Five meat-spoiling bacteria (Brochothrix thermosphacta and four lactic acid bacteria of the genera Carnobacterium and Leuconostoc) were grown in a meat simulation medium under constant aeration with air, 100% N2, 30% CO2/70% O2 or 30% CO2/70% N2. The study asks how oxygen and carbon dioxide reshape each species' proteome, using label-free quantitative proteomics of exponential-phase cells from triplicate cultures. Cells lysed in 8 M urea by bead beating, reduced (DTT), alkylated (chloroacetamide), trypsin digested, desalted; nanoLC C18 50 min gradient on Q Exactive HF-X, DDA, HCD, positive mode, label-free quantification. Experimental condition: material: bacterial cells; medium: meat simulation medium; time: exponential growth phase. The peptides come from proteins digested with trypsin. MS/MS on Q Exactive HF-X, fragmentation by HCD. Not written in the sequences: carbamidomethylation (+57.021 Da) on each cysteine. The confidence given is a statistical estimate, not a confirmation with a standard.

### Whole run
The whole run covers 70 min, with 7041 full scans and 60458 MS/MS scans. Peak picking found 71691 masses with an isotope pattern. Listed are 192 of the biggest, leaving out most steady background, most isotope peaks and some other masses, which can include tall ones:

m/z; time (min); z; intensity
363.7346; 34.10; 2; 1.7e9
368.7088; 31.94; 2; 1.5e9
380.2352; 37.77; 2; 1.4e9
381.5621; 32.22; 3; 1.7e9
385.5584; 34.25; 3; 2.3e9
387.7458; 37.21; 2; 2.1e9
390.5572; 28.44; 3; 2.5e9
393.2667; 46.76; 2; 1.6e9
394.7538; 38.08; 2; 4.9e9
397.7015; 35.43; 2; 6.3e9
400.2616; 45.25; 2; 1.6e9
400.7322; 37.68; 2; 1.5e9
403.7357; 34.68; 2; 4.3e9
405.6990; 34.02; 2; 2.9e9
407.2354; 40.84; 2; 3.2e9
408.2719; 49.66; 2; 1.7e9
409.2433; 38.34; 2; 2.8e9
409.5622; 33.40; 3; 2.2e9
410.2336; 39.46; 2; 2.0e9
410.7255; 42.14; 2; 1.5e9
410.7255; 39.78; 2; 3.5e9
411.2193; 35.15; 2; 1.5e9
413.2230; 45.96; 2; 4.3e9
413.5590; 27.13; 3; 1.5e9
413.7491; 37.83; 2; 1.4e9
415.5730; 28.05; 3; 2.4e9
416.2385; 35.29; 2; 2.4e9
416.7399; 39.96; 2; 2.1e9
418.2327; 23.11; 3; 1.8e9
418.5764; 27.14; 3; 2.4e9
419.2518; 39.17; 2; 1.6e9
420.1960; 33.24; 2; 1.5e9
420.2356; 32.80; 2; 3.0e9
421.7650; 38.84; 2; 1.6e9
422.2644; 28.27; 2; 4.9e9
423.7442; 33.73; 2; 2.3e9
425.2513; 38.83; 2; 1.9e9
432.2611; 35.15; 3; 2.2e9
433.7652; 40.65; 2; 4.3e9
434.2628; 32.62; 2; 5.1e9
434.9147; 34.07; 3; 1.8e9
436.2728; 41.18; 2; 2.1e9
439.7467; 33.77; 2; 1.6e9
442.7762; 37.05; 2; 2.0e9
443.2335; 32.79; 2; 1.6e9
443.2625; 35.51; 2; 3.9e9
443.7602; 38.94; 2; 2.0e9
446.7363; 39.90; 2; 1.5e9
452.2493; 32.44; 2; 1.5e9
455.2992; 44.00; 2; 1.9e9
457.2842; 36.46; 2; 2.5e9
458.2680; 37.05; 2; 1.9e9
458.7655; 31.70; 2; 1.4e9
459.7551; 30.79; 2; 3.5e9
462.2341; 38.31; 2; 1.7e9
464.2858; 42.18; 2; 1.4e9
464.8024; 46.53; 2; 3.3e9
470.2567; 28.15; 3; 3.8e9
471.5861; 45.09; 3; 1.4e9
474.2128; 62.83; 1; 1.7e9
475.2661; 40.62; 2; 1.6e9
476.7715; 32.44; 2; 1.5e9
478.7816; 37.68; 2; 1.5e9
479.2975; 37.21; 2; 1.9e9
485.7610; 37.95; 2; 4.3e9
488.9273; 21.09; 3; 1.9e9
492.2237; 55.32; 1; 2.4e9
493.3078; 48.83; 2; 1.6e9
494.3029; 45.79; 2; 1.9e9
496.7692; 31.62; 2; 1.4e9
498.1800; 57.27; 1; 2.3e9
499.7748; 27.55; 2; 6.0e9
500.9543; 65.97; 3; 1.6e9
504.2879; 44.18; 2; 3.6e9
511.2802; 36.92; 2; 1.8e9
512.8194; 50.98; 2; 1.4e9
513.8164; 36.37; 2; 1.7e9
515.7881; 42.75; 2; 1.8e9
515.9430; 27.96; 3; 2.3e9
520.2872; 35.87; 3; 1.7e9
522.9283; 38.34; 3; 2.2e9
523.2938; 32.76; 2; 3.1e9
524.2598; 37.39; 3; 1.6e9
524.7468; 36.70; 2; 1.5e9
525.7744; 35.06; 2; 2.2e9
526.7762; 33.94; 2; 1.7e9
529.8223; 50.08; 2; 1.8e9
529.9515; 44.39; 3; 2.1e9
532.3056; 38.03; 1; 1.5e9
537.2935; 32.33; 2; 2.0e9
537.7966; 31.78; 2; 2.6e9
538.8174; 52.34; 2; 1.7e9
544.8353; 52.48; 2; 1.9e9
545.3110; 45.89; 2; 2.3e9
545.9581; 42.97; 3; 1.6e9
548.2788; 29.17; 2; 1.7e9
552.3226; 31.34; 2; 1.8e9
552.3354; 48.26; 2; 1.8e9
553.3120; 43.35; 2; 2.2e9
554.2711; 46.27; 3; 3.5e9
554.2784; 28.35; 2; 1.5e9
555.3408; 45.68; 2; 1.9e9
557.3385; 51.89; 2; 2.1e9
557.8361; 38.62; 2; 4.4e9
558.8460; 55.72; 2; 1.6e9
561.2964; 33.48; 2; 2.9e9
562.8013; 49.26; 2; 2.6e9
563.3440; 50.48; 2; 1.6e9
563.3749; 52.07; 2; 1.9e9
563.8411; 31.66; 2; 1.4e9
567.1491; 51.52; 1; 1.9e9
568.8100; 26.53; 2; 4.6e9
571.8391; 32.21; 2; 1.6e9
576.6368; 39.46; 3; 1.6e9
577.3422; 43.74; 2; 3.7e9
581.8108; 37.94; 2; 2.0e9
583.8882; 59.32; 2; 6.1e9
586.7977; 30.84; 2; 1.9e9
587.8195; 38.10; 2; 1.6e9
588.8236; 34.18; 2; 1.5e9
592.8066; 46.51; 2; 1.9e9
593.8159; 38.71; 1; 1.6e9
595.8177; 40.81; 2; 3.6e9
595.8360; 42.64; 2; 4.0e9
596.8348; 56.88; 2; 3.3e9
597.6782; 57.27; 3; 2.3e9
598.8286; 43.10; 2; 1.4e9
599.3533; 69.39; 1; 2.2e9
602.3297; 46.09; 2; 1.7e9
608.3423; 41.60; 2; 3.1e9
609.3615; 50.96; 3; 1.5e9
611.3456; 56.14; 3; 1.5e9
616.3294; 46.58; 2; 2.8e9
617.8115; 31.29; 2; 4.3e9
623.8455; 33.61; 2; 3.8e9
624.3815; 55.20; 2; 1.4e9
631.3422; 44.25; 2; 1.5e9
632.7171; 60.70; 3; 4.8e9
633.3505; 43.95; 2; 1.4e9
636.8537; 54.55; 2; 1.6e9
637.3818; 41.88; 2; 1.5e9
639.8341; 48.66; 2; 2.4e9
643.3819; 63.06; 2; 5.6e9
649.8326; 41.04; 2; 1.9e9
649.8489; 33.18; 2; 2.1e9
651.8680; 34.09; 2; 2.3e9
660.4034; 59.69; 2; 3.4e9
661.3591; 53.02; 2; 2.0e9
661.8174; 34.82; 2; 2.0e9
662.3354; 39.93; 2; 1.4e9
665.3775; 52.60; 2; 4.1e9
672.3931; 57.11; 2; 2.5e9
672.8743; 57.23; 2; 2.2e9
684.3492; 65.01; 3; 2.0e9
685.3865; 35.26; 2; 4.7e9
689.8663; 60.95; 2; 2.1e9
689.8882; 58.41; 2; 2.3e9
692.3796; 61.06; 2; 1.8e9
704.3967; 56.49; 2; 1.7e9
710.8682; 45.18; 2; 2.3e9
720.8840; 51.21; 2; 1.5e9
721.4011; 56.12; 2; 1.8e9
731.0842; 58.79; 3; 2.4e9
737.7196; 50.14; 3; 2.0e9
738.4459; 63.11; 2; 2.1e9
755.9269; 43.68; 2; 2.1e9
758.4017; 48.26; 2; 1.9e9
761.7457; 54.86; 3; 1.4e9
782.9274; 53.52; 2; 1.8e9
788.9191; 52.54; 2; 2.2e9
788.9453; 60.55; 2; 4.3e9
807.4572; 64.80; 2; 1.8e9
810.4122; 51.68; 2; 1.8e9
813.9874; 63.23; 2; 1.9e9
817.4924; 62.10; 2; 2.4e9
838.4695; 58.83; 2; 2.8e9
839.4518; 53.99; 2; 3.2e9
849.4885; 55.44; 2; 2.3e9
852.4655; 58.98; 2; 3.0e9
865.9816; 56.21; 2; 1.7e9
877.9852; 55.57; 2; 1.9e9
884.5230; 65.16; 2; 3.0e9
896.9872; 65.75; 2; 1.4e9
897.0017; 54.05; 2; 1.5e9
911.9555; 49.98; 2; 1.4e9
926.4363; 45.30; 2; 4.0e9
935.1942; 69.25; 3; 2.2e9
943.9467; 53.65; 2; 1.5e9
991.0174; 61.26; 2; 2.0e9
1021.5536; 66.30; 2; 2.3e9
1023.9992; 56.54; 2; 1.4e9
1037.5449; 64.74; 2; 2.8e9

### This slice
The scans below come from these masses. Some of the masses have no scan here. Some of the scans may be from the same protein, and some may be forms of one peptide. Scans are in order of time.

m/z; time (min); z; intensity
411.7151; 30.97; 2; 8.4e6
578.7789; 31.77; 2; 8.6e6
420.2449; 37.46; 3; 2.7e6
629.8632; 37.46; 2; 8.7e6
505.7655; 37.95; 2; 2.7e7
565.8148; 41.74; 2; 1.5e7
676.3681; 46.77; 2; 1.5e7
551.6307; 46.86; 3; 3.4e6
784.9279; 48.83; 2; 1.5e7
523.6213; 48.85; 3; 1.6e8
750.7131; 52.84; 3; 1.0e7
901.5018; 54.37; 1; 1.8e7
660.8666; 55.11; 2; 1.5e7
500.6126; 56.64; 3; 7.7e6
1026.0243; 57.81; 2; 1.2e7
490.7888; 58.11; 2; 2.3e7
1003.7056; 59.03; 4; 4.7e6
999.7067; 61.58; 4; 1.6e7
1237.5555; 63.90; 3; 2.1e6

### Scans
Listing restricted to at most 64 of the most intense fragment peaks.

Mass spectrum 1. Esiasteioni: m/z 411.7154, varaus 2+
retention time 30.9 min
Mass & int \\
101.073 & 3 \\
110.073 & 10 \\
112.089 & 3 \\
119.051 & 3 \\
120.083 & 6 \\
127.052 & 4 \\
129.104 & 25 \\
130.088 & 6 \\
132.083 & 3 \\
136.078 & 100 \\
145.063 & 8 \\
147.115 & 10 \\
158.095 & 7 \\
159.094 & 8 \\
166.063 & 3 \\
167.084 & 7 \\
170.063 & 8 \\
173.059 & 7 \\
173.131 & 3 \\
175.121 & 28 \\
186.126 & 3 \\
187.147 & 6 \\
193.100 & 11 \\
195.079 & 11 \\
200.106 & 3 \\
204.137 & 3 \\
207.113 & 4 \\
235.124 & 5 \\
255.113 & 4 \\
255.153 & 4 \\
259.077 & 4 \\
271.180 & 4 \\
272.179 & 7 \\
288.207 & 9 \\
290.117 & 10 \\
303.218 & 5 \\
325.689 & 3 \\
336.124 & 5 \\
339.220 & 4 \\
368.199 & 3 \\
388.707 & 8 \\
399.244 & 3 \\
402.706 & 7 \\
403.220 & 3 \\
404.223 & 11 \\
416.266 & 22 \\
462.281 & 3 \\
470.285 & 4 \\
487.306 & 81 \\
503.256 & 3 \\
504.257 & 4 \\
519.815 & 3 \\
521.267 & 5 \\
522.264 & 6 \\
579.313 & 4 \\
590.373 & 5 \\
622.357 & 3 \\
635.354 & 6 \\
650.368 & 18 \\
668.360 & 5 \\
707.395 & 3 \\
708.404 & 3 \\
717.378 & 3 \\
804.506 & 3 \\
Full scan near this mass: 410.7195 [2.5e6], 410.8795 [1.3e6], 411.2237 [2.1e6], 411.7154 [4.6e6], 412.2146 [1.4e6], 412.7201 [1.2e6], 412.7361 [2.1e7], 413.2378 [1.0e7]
Peak identities:
175.121,y1 +R
288.207,y2 +I
416.266,y3 +Q
487.306,y4 +A
650.368,y5 +Y
325.689,y5++
707.395,y6 +G
173.059,b2 +DG
336.124,b3 +Y
158.095,y1-NH3
271.180,y2-NH3
399.244,y3-NH3
470.285,y4-NH3
145.063,a2
402.706,parent-H2O++
200.106,internal AQ
101.073,imm(Q)
112.089,imm(R-NH3)
136.078,imm(Y)
Sequences that fit:
- DGYAQIR (0.99)
From: SsrA-binding protein (smpB, A0A1D2LX10)

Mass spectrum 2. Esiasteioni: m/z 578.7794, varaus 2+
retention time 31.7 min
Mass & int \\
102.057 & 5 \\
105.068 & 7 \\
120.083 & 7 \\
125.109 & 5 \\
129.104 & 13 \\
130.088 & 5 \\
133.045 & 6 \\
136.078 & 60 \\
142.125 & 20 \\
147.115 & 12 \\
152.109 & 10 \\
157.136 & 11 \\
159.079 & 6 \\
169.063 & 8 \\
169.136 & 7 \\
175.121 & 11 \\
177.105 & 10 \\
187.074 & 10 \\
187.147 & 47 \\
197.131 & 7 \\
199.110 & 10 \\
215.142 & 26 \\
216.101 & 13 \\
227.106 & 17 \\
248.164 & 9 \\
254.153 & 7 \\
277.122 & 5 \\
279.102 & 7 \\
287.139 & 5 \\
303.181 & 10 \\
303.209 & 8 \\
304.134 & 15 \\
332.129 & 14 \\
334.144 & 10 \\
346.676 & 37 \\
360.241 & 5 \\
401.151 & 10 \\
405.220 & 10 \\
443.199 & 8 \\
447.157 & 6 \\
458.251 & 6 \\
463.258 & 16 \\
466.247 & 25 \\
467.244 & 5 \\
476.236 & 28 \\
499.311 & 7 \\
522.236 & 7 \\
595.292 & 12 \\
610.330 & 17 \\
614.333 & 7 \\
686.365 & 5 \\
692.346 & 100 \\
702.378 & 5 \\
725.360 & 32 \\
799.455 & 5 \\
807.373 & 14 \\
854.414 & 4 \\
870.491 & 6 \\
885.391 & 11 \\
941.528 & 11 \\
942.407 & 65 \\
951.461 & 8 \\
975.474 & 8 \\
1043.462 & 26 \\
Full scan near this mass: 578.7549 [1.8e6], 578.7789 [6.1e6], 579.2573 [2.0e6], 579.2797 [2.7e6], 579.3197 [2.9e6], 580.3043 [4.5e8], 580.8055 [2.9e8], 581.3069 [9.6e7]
Peak identities:
147.115,y1 +K
248.164,y2 +T
463.258,y4 +SQ
610.330,y5 +F
725.360,y6 +D
885.391,y7 +C
443.199,y7++
942.407,y8 +G
1043.462,y9 +T
522.236,y9++
215.142,b2 +LT
129.104,y1-H2O
130.088,y1-NH3
197.131,b2-H2O
254.153,b3-H2O
187.147,a2
120.083,imm(F)
133.045,imm(C(cam))
Sequences that fit:
- LTGCDFSQTK (0.99)
From: Pentapeptide repeat-containing protein (CNY62_04520, A0A291KES3)

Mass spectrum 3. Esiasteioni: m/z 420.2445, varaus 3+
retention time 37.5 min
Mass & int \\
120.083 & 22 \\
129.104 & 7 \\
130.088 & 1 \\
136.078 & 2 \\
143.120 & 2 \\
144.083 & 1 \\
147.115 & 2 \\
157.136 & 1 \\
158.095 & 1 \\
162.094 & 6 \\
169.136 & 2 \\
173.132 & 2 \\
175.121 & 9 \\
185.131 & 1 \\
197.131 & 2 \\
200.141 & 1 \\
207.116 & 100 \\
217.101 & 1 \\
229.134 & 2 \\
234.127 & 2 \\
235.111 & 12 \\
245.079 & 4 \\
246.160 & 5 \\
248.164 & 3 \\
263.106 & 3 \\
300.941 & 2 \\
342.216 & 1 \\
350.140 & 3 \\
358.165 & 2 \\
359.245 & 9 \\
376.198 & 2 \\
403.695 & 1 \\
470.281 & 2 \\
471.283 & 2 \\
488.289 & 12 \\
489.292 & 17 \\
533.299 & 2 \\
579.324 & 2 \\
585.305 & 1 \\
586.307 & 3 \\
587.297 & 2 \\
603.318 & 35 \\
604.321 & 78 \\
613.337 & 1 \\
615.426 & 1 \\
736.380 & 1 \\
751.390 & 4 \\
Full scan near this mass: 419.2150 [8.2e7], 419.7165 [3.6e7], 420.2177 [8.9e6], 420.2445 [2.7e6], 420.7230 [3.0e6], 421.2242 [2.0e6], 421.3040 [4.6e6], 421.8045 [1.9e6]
Peak identities:
147.115,y1 +K
248.164,y2 +T
533.299,y5 +IGD
613.337,b5
130.088,y1-NH3
Sequences that fit:
- KQIDQLIGDTK (0.90)
From: SsrA-binding protein (smpB, A0A1D2LX10)

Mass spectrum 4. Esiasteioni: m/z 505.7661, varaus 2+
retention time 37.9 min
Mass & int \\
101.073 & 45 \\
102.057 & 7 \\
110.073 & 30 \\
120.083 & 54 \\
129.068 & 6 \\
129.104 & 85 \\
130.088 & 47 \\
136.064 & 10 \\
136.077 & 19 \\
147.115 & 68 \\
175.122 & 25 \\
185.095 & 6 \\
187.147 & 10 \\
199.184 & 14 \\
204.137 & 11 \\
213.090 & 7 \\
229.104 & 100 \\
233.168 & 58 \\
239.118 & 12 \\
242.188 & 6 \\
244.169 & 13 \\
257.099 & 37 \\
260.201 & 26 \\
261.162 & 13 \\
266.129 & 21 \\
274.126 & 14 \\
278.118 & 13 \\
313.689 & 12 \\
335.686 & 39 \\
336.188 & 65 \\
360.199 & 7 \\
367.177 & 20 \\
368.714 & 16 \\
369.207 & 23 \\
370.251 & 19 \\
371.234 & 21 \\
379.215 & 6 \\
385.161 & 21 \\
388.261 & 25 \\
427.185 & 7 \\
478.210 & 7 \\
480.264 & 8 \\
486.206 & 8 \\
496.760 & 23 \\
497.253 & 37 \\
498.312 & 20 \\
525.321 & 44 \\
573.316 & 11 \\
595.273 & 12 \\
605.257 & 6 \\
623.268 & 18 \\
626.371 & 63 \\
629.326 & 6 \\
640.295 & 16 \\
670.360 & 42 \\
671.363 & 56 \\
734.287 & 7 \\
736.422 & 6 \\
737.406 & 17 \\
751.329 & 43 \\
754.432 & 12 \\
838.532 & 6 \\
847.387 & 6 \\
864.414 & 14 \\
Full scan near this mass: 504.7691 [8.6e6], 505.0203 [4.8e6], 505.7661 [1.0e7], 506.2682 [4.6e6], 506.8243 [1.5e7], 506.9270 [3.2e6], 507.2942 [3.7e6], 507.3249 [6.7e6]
Peak identities:
147.115,y1 +K
260.201,y2 +L
388.261,y3 +Q
525.321,y4 +H
626.371,y5 +T
313.689,y5++
737.406,y6 +Q(-nh3)
369.207,y6++
274.126,b2 +CL
385.161,b3 +Q(-nh3)
486.206,b4 +T
623.268,b5 +H
751.329,b6 +Q
864.414,b7 +L
129.104,y1-H2O
130.088,y1-NH3
242.188,y2-H2O
370.251,y3-H2O
371.234,y3-NH3
360.199,y6-H2O++
605.257,b5-H2O
847.387,b7-NH3
595.273,a5
496.760,parent-H2O++
497.253,parent-NH3++
367.177,internal THQ
379.215,internal HQL
478.210,internal Q(-nh3)THQ
480.264,internal THQL
101.073,imm(Q)
110.073,imm(H)
Sequences that fit:
- CLQ(-nh3)THQLK (0.55)
From: Aminopeptidase P family protein (CNY62_01680, A0A1D2KV11), if the peptide is right

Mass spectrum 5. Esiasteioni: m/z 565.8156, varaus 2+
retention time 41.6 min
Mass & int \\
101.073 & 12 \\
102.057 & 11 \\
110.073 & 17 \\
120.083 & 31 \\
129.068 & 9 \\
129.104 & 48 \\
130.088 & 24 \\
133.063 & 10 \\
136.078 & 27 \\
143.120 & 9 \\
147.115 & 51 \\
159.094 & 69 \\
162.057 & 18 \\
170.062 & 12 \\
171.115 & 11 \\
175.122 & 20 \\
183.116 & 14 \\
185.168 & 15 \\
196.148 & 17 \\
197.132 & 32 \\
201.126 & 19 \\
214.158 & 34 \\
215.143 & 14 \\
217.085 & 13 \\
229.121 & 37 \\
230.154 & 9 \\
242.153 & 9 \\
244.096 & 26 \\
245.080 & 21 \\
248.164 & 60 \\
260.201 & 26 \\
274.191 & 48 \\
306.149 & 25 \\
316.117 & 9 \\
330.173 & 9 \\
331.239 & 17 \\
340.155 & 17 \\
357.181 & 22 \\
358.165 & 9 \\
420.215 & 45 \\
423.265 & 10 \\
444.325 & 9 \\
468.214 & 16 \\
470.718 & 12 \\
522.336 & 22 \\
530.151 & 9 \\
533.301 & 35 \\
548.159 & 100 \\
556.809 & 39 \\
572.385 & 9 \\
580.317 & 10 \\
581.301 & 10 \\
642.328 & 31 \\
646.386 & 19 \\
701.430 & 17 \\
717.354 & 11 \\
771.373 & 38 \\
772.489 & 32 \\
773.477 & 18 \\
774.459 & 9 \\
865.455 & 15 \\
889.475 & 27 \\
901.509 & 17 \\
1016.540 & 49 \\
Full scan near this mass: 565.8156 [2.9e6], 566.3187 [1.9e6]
Against scan 3, the neutral mass is about 128.10 Da lighter. The peaks in common include scan 3's y1, y2 and y5.
Peak identities:
147.115,y1 +K
248.164,y2 +T
420.215,y4 +GD
533.301,y5 +I
646.386,y6 +L
889.475,y8 +DQ
242.153,b2 +QI
357.181,b3 +D
129.104,y1-H2O
130.088,y1-NH3
230.154,y2-H2O
340.155,b3-NH3
468.214,b4-NH3
580.317,b5-H2O
581.301,b5-NH3
865.455,b8-H2O
101.073,a1
214.158,a2
556.809,parent-H2O++
Sequences that fit:
- QIDQLIGDTK (0.99)
From: SsrA-binding protein (smpB, A0A1D2LX10)

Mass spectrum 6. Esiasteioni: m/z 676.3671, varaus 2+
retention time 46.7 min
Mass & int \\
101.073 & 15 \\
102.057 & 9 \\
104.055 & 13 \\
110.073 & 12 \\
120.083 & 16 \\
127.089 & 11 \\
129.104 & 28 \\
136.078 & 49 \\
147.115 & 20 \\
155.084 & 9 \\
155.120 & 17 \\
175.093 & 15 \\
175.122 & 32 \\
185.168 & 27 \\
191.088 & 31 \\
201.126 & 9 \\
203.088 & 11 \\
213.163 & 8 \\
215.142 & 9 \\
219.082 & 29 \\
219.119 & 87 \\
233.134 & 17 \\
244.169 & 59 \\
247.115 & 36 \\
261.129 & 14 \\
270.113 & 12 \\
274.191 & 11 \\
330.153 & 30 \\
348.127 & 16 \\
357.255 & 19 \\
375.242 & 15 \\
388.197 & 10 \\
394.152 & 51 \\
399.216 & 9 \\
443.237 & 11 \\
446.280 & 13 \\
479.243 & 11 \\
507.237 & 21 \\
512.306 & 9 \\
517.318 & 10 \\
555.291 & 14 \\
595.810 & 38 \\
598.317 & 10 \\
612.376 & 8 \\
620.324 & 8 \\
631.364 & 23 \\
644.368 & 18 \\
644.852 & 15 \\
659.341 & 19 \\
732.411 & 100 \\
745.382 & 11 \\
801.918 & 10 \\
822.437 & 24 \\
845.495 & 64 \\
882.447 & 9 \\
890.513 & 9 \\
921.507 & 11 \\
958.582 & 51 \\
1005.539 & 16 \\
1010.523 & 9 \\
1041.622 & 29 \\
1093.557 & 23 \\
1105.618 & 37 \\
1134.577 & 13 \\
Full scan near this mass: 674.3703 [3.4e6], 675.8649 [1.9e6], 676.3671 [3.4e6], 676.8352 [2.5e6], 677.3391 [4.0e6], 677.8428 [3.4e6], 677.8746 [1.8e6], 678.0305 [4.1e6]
Peak identities:
175.122,y1 +R
375.242,y3 +SI
446.280,y4 +A
517.318,y5 +A
631.364,y6 +N
732.411,y7 +T
845.495,y8 +L
958.582,y9 +L
1105.618,y10 +M(ox)
247.115,b2 +M(ox)V
394.152,b3 +M(ox)
507.237,b4 +L
620.324,b5 +L
1041.622,y10-CH4SO
330.153,b3-CH4SO
443.237,b4-CH4SO
219.119,a2
479.243,a4
644.368,parent-CH4SO++
201.126,internal SI
215.142,internal LT
233.134,internal M(ox)L-CO
261.129,internal M(ox)L
104.055,imm(M)
Sequences that fit:
- M(ox)VM(ox)LLTNAASIR (0.99)
From: Lysine--tRNA ligase (lysS, A0A291BXU3)

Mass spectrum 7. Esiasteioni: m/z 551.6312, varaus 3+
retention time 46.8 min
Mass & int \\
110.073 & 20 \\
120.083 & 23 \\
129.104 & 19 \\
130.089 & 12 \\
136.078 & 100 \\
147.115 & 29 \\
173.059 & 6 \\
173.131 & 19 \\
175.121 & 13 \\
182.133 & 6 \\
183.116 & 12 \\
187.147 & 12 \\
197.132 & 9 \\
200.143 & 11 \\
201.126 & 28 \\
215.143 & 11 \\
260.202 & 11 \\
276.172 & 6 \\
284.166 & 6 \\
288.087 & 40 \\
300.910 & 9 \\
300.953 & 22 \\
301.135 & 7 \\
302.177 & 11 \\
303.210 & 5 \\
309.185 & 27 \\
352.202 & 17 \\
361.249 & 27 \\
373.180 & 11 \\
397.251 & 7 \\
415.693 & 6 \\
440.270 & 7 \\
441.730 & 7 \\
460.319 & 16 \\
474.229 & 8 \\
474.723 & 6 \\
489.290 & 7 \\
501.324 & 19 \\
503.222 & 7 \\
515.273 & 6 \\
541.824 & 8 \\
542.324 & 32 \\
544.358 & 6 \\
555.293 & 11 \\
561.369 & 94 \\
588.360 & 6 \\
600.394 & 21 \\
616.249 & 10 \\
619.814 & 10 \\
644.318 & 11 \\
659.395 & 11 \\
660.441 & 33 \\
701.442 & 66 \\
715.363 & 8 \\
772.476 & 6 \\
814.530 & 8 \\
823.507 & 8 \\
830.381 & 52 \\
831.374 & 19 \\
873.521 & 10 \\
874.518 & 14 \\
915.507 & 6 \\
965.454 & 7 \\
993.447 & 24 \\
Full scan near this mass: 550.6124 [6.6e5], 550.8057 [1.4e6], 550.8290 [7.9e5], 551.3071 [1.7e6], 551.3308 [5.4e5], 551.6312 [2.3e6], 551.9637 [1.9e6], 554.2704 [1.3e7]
Peak identities:
147.115,y1 +K
260.202,y2 +L
361.249,y3 +T
460.319,y4 +V
561.369,y5 +T
660.441,y6 +V
823.507,y7 +Y
215.143,b2 +TL
352.202,b3 +H
515.273,b4 +Y
644.318,b5 +E
830.381,b7 +AD
415.693,b7++
993.447,b8 +Y
129.104,y1-H2O
130.089,y1-NH3
197.132,b2-H2O
187.147,a2
965.454,a8
173.131,internal VT-CO
183.116,internal VT-H2O
201.126,internal VT
284.166,internal TVT-H2O
301.135,internal HY
302.177,internal TVT
110.073,imm(H)
136.078,imm(Y)
Sequences that fit:
- TLHYEADYVTVTLK (0.99)
From: Aminopeptidase P family protein (CNY62_01680, A0A1D2KV11)

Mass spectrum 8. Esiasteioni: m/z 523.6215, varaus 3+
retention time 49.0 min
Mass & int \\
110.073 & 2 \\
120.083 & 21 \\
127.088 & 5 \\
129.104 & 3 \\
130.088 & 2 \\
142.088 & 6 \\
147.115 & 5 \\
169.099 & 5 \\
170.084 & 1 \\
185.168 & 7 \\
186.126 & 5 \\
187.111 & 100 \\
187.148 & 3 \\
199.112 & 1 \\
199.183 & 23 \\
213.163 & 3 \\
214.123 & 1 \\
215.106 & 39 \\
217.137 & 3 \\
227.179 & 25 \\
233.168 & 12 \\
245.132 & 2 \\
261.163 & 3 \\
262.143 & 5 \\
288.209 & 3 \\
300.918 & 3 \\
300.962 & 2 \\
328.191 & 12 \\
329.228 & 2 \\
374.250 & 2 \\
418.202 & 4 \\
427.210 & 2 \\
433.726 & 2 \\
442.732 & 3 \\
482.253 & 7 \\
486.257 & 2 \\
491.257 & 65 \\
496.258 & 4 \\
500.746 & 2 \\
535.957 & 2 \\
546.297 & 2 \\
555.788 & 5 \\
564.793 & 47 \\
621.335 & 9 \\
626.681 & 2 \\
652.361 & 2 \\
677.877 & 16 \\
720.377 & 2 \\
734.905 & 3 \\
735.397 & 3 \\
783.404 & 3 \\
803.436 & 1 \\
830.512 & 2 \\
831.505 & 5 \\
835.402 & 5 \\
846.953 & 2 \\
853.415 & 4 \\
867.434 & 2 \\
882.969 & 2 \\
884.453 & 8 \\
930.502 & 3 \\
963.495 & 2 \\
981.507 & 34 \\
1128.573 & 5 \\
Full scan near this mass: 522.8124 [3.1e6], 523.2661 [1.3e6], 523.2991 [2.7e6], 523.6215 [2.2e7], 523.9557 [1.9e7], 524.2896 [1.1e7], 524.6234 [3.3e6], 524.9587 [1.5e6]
Peak identities:
147.115,y1 +K
262.143,y2 +D
496.258,y4 +PH
652.361,y5 +R
783.404,y6 +M
884.453,y7 +T
442.732,y7++
981.507,y8 +P
491.257,y8++
1128.573,y9 +F
564.793,y9++
621.335,y10++ +L
677.877,y11++ +L
215.106,b2 +DV
328.191,b3 +L
129.104,y1-H2O
130.088,y1-NH3
867.434,y7-NH3
433.726,y7-H2O++
963.495,y8-H2O
482.253,y8-H2O++
555.788,y9-H2O++
187.111,a2
185.168,internal VL-CO
199.112,internal PT
199.183,internal LL-CO
213.163,internal VL
217.137,internal FP-CO
227.179,internal LL
233.168,internal LF-CO
245.132,internal FP
261.163,internal LF
374.250,internal LLF
486.257,internal PTMR
110.073,imm(H)
120.083,imm(F)
Sequences that fit:
- DVLLFPTMRPHDK (0.99)
From: Lysine--tRNA ligase (lysS, A0A291BXU3)

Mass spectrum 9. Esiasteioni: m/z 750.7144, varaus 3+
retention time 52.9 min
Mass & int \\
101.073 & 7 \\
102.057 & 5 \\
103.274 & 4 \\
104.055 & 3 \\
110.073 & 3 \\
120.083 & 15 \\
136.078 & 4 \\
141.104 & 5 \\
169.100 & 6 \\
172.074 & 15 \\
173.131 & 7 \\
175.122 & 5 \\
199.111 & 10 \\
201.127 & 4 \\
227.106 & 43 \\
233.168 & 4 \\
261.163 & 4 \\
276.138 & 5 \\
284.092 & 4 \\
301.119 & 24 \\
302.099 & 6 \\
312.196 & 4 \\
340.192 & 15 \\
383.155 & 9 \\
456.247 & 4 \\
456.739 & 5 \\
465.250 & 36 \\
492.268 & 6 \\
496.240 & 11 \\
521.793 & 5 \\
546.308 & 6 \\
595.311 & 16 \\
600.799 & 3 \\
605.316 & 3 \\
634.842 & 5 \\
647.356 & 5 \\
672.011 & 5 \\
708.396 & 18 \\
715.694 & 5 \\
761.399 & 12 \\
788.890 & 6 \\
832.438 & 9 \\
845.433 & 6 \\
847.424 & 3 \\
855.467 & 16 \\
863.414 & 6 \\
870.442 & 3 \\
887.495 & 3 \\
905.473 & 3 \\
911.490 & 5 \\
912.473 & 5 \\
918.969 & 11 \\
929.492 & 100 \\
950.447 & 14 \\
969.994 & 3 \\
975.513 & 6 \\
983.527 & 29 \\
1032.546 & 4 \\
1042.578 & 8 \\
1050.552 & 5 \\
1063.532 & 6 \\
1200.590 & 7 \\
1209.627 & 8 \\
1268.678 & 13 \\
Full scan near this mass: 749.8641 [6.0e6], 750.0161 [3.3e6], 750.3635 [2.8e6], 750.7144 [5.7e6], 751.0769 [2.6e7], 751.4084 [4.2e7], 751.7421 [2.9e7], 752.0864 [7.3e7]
Peak identities:
175.122,y1 +R
863.414,y7
950.447,y8 +S
1063.532,y9 +I
1200.590,y10 +H
600.799,y10++
788.890,y13++ +YNV
845.433,y14++ +L
918.969,y15++ +F
975.513,y16++ +I
172.074,b2 +NG
301.119,b3 +E
284.092,b3-NH3
101.073,imm(Q)
102.057,imm(E)
110.073,imm(H)
120.083,imm(F)
136.078,imm(Y)
Sequences that fit:
- NGEIFLYNVHISPYEQGNR (0.99)
From: SsrA-binding protein (smpB, A0A1D2LX10)

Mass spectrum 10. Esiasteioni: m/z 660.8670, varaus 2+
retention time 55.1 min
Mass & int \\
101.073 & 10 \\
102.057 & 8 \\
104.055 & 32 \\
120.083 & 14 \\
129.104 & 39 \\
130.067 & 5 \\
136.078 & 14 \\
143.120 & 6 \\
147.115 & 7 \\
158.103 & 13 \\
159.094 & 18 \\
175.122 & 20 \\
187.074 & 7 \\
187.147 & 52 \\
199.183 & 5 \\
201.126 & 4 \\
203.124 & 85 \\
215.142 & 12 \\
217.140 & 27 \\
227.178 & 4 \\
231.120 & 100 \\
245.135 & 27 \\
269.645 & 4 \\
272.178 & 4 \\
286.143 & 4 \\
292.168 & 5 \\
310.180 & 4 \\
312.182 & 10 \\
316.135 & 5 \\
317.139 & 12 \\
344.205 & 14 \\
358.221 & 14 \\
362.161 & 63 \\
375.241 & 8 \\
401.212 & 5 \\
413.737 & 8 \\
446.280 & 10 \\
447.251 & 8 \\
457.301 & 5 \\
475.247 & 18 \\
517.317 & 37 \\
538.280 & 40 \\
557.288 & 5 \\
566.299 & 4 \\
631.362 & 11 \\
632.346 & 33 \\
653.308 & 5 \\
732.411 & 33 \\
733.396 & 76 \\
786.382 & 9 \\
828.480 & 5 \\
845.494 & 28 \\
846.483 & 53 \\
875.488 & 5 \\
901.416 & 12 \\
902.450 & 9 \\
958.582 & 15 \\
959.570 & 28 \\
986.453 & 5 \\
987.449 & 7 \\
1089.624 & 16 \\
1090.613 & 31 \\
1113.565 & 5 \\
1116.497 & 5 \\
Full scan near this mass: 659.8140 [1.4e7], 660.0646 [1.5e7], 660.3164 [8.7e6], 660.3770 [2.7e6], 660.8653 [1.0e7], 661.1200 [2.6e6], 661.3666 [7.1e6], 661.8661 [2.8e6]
Compared with scan 6, the neutral mass is about 31.00 Da lighter. Recurring here: that scan's y1, y3, y4 and y5.
Peak identities:
175.122,y1 +R
375.241,y3 +SI
446.280,y4 +A
517.317,y5 +A
632.346,y6 +N(deam)
733.396,y7 +T
846.483,y8 +L
959.570,y9 +L
1090.613,y10 +M
231.120,b2 +MV
362.161,b3 +M
475.247,b4 +L
203.124,a2
447.251,a4
187.074,internal N(deam)A
187.147,internal LT-CO
199.183,internal LL-CO
201.126,internal SI
215.142,internal LT
217.140,internal ML-CO
227.178,internal LL
245.135,internal ML
344.205,internal VML
358.221,internal MLL
401.212,internal LTN(deam)A
104.055,imm(M)
Sequences that fit:
- MVMLLTN(deam)AASIR (0.99)
From: Lysine--tRNA ligase (lysS, A0A291BXU3)

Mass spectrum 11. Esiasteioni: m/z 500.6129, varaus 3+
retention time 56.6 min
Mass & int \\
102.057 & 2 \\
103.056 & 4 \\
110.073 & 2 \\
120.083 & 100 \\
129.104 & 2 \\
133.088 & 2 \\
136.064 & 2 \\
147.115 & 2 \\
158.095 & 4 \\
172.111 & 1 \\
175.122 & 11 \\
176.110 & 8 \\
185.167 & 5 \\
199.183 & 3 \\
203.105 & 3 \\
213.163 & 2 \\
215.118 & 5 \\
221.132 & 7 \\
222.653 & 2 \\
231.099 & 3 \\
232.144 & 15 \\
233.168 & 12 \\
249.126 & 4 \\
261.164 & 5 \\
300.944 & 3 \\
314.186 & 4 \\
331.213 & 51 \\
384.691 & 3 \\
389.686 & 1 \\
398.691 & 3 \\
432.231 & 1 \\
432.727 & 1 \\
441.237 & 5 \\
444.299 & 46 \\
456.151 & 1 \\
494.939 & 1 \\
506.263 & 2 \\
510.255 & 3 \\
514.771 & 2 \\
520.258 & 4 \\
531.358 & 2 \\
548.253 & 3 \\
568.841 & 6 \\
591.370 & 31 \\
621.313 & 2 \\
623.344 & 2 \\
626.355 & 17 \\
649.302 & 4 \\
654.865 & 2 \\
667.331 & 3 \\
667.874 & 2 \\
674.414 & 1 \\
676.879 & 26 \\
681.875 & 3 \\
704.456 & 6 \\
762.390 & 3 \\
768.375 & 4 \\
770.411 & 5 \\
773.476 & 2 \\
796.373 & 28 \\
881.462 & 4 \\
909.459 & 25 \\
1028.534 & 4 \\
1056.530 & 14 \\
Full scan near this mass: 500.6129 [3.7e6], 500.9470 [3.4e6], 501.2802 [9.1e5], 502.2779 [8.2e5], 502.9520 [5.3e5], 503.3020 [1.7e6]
Peak identities:
175.122,y1 +R
232.144,y2 +G
331.213,y3 +V
444.299,y4 +I
222.653,y4++
591.370,y5 +F
704.456,y6 +L
568.841,y9++ +RFE
626.355,y10++ +D
676.879,y11++ +T
249.126,b2 +FT
520.258,b4 +DR
667.331,b5 +F
796.373,b6 +E
398.691,b6++
909.459,b7 +L
1056.530,b8 +F
158.095,y1-NH3
215.118,y2-NH3
314.186,y3-NH3
667.874,y11-H2O++
389.686,b6-H2O++
221.132,a2
768.375,a6
881.462,a7
1028.534,a8
494.939,parent-NH3+++
185.167,internal IV-CO
213.163,internal IV
233.168,internal LF-CO
261.164,internal LF
548.253,internal DRFE
102.057,imm(E)
120.083,imm(F)
Sequences that fit:
- FTDRFELFIVGR (0.99)
From: Lysine--tRNA ligase (lysS, A0A291BXU3)

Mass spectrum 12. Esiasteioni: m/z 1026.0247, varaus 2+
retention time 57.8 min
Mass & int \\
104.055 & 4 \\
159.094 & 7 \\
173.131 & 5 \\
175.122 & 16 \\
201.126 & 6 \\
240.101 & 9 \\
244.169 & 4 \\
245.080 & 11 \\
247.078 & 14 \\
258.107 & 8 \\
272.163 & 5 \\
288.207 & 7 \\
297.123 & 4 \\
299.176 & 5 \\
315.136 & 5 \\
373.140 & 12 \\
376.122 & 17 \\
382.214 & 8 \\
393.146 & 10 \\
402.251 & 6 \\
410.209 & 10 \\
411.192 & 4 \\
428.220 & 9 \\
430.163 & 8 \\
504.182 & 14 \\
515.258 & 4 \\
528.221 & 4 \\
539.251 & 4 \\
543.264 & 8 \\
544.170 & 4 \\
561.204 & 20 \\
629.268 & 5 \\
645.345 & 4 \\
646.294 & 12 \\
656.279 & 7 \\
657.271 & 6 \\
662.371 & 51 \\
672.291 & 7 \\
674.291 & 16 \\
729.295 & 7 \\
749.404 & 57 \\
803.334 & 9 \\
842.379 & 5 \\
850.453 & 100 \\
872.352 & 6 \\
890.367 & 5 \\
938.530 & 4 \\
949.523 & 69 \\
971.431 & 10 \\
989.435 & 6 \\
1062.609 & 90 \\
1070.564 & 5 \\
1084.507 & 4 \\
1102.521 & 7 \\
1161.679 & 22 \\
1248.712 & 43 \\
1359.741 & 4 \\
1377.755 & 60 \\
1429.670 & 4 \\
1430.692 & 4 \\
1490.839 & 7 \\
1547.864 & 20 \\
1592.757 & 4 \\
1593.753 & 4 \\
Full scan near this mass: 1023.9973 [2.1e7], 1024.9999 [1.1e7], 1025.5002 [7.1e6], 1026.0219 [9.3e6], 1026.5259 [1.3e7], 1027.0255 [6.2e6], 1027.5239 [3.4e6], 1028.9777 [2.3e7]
Peak identities:
175.122,y1 +R
288.207,y2 +L
402.251,y3 +N
662.371,y5 +PY
749.404,y6 +S
850.453,y7 +T
949.523,y8 +V
1062.609,y9 +L
1161.679,y10 +V
1248.712,y11 +S
1377.755,y12 +E
1490.839,y13 +I
1547.864,y14 +G
247.078,b2 +MD
376.122,b3 +E
504.182,b4 +Q
561.204,b5 +G
674.291,b6 +I
803.334,b7 +E
890.367,b8 +S
989.435,b9 +V
1102.521,b10 +L
645.345,y5-NH3
1359.741,y12-H2O
656.279,b6-H2O
872.352,b8-H2O
971.431,b9-H2O
1084.507,b10-H2O
646.294,a6
173.131,internal VT-CO
201.126,internal VT
245.080,internal DE
297.123,internal EQG-H2O
299.176,internal QGI
315.136,internal EQG
373.140,internal DEQ
428.220,internal EQGI
430.163,internal DEQG
104.055,imm(M)
Sequences that fit:
- MDEQGIESVLVTSPYNLR (0.99)
From: Aminopeptidase P family protein (CNY62_01680, A0A1D2KV11)

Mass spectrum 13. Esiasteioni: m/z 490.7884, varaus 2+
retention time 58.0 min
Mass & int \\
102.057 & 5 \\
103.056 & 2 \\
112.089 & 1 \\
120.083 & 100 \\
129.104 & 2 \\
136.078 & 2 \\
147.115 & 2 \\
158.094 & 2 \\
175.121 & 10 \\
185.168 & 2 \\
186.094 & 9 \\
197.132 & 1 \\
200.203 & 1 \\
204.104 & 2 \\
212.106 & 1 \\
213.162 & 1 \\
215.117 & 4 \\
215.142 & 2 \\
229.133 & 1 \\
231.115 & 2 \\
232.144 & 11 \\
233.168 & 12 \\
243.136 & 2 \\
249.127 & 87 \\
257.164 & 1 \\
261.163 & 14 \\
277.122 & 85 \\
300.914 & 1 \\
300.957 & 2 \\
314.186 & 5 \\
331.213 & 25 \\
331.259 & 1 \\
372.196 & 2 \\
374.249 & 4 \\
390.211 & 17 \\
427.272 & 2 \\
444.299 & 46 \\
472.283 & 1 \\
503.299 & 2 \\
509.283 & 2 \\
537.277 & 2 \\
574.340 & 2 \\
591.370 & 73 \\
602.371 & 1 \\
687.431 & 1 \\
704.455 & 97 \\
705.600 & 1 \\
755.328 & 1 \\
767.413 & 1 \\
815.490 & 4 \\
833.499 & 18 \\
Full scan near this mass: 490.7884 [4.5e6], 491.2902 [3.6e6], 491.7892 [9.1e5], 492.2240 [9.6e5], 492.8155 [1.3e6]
Relative to scan 11, the neutral mass is about 519.25 Da lighter. The peaks in common include scan 11's y1, y2, y3, y4, y5 and y6. Shifted by that mass: scan 11's b6 to 277.122 (b2 here), b7 to 390.211 (b3 here), b8 to 537.277 (b4 here).
Peak identities:
175.121,y1 +R
232.144,y2 +G
331.213,y3 +V
444.299,y4 +I
591.370,y5 +F
704.455,y6 +L
833.499,y7 +E
277.122,b2 +FE
390.211,b3 +L
537.277,b4 +F
158.094,y1-NH3
215.117,y2-NH3
314.186,y3-NH3
427.272,y4-NH3
574.340,y5-NH3
687.431,y6-NH3
815.490,y7-H2O
372.196,b3-H2O
249.127,a2
509.283,a4
185.168,internal IV-CO
213.162,internal IV
215.142,internal EL-CO
233.168,internal LF-CO
243.136,internal EL
261.163,internal LF
374.249,internal LFI
102.057,imm(E)
112.089,imm(R-NH3)
120.083,imm(F)
Sequences that fit:
- FELFIVGR (0.99)
From: Lysine--tRNA ligase (lysS, A0A291BXU3)

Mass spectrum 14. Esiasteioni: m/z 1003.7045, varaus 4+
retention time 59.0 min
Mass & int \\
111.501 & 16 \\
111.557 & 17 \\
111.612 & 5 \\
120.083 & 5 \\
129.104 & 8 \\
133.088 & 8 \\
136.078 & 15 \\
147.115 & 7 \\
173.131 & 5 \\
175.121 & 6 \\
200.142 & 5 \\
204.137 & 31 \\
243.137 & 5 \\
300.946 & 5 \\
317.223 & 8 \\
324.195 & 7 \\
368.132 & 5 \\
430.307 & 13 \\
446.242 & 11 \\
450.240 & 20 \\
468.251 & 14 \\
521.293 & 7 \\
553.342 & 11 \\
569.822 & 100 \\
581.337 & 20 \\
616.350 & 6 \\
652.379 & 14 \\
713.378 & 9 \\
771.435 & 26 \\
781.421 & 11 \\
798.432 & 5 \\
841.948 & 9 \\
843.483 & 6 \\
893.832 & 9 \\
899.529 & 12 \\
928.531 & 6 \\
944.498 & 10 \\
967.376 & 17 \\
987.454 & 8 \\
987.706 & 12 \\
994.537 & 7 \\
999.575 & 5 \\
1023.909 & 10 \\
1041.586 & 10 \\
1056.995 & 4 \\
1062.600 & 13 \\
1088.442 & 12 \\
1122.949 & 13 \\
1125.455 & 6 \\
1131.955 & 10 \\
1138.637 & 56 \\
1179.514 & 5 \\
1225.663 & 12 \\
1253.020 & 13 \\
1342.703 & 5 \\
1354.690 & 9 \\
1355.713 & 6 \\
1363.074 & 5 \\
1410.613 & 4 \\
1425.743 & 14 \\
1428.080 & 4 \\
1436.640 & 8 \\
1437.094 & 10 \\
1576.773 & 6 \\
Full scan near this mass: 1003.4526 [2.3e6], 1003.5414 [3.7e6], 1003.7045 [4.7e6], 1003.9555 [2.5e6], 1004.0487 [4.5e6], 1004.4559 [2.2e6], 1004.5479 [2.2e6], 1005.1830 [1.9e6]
Peak identities:
175.121,y1 +R
446.242,y4 +GVD
616.350,y6 +GI
843.483,y9 +GGL
1041.586,y11 +PT
521.293,y11++
1138.637,y12 +P
569.822,y12++
1342.703,y14 +GM(ox)
893.832,b15++
967.376,b16++ +F
1023.909,b17++ +L
1088.442,b18++ +E
1131.955,b19++ +S
1253.020,b21++ +LE
1363.074,b23++ +YG
1122.949,b19-H2O++
1428.080,b24-NH3++
243.137,internal LE
368.132,internal YGM(ox)
120.083,imm(F)
136.078,imm(Y)
Sequences that fit:
- EREEGNDEAHEMDEDFLESLEYGM(ox)PPTGGLGIGVDR via the M+2 peak (0.90)
From: Lysine--tRNA ligase (lysS, A0A291BXU3)

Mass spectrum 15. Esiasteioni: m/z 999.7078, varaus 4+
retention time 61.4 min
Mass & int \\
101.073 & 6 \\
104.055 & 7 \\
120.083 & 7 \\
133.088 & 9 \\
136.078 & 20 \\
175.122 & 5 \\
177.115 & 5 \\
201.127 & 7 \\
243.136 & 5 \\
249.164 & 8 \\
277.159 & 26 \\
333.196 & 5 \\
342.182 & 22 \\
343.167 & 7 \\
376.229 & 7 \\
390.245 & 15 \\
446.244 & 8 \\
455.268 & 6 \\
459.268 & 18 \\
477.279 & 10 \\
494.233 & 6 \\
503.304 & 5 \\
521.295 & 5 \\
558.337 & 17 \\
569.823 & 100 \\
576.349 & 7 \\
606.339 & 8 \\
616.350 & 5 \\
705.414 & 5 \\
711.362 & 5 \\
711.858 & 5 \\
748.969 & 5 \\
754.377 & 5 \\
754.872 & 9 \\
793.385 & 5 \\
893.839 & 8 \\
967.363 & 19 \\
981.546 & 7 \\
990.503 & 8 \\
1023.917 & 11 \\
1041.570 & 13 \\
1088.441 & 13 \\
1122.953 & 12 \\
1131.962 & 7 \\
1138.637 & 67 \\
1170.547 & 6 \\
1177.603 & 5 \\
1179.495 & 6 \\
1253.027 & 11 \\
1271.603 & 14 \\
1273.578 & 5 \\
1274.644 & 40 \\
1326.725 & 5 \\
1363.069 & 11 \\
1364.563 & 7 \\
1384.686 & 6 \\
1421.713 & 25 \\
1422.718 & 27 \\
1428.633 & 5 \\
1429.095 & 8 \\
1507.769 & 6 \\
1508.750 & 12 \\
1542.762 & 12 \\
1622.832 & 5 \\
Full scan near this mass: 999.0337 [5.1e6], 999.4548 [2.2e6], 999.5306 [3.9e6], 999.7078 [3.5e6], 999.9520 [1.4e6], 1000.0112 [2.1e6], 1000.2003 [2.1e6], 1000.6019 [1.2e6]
Peak identities:
175.122,y1 +R
446.244,y4 +GVD
616.350,y6 +GI
521.295,y11++
1138.637,y12 +P
569.823,y12++
893.839,b15++
1023.917,b17++ +FL
1088.441,b18++ +E
1131.962,b19++ +S
1253.027,b21++ +LE
1363.069,b23++ +YG
1122.953,b19-H2O++
1179.495,b20-H2O++
201.127,internal SL
243.136,internal LE
104.055,imm(M)
120.083,imm(F)
136.078,imm(Y)
Sequences that fit:
- EREEGNDEAHEMDEDFLESLEYGMPPTGGLGIGVDR via the M+2 peak (0.90)
From: Lysine--tRNA ligase (lysS, A0A291BXU3)

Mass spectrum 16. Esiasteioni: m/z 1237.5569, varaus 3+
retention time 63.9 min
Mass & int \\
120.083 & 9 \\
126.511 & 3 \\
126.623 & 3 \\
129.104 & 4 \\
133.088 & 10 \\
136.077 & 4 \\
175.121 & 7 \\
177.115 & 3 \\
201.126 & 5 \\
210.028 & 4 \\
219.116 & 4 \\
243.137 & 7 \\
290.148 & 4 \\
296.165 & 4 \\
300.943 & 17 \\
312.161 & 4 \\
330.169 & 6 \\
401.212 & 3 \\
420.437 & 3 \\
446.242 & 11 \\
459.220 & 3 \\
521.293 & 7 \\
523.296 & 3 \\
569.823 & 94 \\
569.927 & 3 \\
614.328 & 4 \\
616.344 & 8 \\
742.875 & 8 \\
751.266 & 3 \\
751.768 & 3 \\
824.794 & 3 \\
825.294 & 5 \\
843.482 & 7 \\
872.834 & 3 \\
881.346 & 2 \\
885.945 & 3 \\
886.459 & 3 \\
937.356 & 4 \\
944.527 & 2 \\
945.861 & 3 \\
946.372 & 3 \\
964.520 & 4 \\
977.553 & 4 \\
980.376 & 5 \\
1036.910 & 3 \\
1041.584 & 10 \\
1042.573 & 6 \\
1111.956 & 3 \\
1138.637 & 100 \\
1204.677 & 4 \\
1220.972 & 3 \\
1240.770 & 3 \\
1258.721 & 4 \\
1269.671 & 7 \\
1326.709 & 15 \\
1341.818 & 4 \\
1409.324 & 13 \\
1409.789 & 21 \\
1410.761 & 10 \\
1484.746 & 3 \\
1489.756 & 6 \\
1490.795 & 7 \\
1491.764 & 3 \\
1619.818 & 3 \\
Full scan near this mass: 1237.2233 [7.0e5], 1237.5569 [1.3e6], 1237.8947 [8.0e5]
Peak identities:
175.121,y1 +R
290.148,y2 +D
446.242,y4 +GV
616.344,y6 +GI
843.482,y9 +GGL
944.527,y10 +T
1041.584,y11 +P
521.293,y11++
1138.637,y12 +P
569.823,y12++
1269.671,y13 +M
1326.709,y14 +G
1489.756,y15 +Y
751.266,b13++
824.794,b14++ +F
881.346,b15++ +L
945.861,b16++ +E
872.834,b15-NH3++
937.356,b16-NH3++
980.376,b17-H2O++
1036.910,b18-H2O++
201.126,internal SL
243.137,internal LE
296.165,internal PPT
312.161,internal LES-H2O
330.169,internal LES
523.296,internal PPTGGL
120.083,imm(F)
136.077,imm(Y)
751.768,b13++ 13C
825.294,b14++ 13C
Sequences that fit:
- EEGNDEAHEMDEDFLESLEYGMPPTGGLGIGVDR via the M+2 peak (0.90)
From: Lysine--tRNA ligase (lysS, A0A291BXU3)

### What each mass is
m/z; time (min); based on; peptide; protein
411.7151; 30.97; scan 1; DGYAQIR; smpB
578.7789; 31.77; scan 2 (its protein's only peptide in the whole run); LTGCDFSQTK; Pentapeptide repeat-containing protein (A0A291KES3) (rests on one peptide)
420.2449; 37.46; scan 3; KQIDQLIGDTK; smpB
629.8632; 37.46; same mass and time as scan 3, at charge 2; KQIDQLIGDTK; smpB
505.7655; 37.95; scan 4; CLQ(-nh3)THQLK (uncertain); Aminopeptidase P family protein (A0A1D2KV11), if the peptide is right
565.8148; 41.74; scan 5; QIDQLIGDTK; smpB
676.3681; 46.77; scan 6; M(ox)VM(ox)LLTNAASIR; lysS
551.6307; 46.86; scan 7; TLHYEADYVTVTLK; Aminopeptidase P family protein (A0A1D2KV11)
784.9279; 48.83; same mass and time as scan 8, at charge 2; DVLLFPTMRPHDK; lysS
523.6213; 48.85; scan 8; DVLLFPTMRPHDK; lysS
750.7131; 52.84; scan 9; NGEIFLYNVHISPYEQGNR; smpB
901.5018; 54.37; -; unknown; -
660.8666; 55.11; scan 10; MVMLLTN(deam)AASIR; lysS
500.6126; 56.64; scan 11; FTDRFELFIVGR; lysS
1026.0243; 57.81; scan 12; MDEQGIESVLVTSPYNLR; Aminopeptidase P family protein (A0A1D2KV11)
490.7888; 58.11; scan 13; FELFIVGR; lysS
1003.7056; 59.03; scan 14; EREEGNDEAHEMDEDFLESLEYGM(ox)PPTGGLGIGVDR via the M+2 peak; lysS
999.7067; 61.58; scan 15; EREEGNDEAHEMDEDFLESLEYGMPPTGGLGIGVDR via the M+2 peak; lysS
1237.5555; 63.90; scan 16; EEGNDEAHEMDEDFLESLEYGMPPTGGLGIGVDR via the M+2 peak; lysS

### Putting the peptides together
- Scans 1, 3, 5 and 9: 4 peptides of SsrA-binding protein (smpB, A0A1D2LX10). These scans cover residues 48-73 and 89-99 of its 155 residues.
- Scans 6, 8, 10, 11, 13, 14, 15 and 16: 6 peptides of Lysine--tRNA ligase (lysS, A0A291BXU3). These scans cover residues 410-421 and 446-506 of its 506 residues.
- Scans 7 and 12: 2 peptides of Aminopeptidase P family protein (CNY62_01680, A0A1D2KV11). These scans cover residues 11-28 and 90-103 of its 353 residues. Scan 4 may belong here too.